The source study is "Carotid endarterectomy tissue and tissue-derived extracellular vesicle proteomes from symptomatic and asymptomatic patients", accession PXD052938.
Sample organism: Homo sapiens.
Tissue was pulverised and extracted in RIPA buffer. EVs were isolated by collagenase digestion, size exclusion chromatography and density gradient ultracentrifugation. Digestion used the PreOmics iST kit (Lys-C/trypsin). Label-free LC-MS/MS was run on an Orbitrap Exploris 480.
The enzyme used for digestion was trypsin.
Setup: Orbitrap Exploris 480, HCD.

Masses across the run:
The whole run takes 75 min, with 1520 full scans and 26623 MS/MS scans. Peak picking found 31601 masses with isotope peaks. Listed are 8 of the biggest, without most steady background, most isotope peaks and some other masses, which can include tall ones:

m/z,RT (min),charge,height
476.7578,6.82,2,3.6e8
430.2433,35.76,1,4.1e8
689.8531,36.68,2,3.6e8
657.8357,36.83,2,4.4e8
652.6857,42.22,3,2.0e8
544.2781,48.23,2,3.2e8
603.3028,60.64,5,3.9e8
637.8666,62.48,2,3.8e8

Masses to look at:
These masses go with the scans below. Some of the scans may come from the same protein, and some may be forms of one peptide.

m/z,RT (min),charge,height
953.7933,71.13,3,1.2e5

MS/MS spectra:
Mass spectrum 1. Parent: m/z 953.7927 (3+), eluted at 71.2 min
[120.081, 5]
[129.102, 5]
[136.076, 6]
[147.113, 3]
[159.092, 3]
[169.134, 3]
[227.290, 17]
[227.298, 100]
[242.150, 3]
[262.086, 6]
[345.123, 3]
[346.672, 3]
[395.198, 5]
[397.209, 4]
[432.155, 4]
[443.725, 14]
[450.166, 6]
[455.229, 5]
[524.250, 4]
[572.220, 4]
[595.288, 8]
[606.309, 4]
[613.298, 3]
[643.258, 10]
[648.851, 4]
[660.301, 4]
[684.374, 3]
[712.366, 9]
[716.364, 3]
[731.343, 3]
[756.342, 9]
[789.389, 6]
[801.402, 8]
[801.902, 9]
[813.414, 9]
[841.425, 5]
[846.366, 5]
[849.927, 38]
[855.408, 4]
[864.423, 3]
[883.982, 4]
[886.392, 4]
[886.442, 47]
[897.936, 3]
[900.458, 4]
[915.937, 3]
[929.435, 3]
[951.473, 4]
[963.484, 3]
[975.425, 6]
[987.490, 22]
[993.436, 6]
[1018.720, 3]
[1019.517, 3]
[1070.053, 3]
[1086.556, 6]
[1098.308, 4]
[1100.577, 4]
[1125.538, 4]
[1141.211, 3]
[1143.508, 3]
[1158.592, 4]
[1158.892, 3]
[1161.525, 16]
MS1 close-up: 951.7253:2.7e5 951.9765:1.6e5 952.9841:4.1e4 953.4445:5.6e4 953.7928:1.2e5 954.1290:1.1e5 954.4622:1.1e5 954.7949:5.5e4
Identified fragments:
mz,ion
120.08,Imm-F
136.08,Imm-Y
262.09,b2
345.12,b3-H2O
346.67,y6²⁺
395.20,y7²⁺
397.21,int. PIAD
432.16,b4-H2O
443.73,y8²⁺
450.17,b4
455.23,int. PPPY
595.29,y5
613.30,int. PPPYSA
660.30,b6
731.34,b7
789.39,y7
801.40,y15²⁺
801.90,y15²⁺ M+1
846.37,b8
849.93,y16²⁺
886.44,y8
929.44,b9-CH4SO
975.43,b9-H2O
987.49,y9
993.44,b9
1086.56,y10
1143.51,b11-H2O
1161.53,b11
Interpretation: NM(ox)TSPIADFPAPPPYSAVTPPPDAFSR
Assignment confidence: near certain

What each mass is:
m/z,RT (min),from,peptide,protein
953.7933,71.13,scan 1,NM(ox)TSPIADFPAPPPYSAVTPPPDAFSR,SYNPO2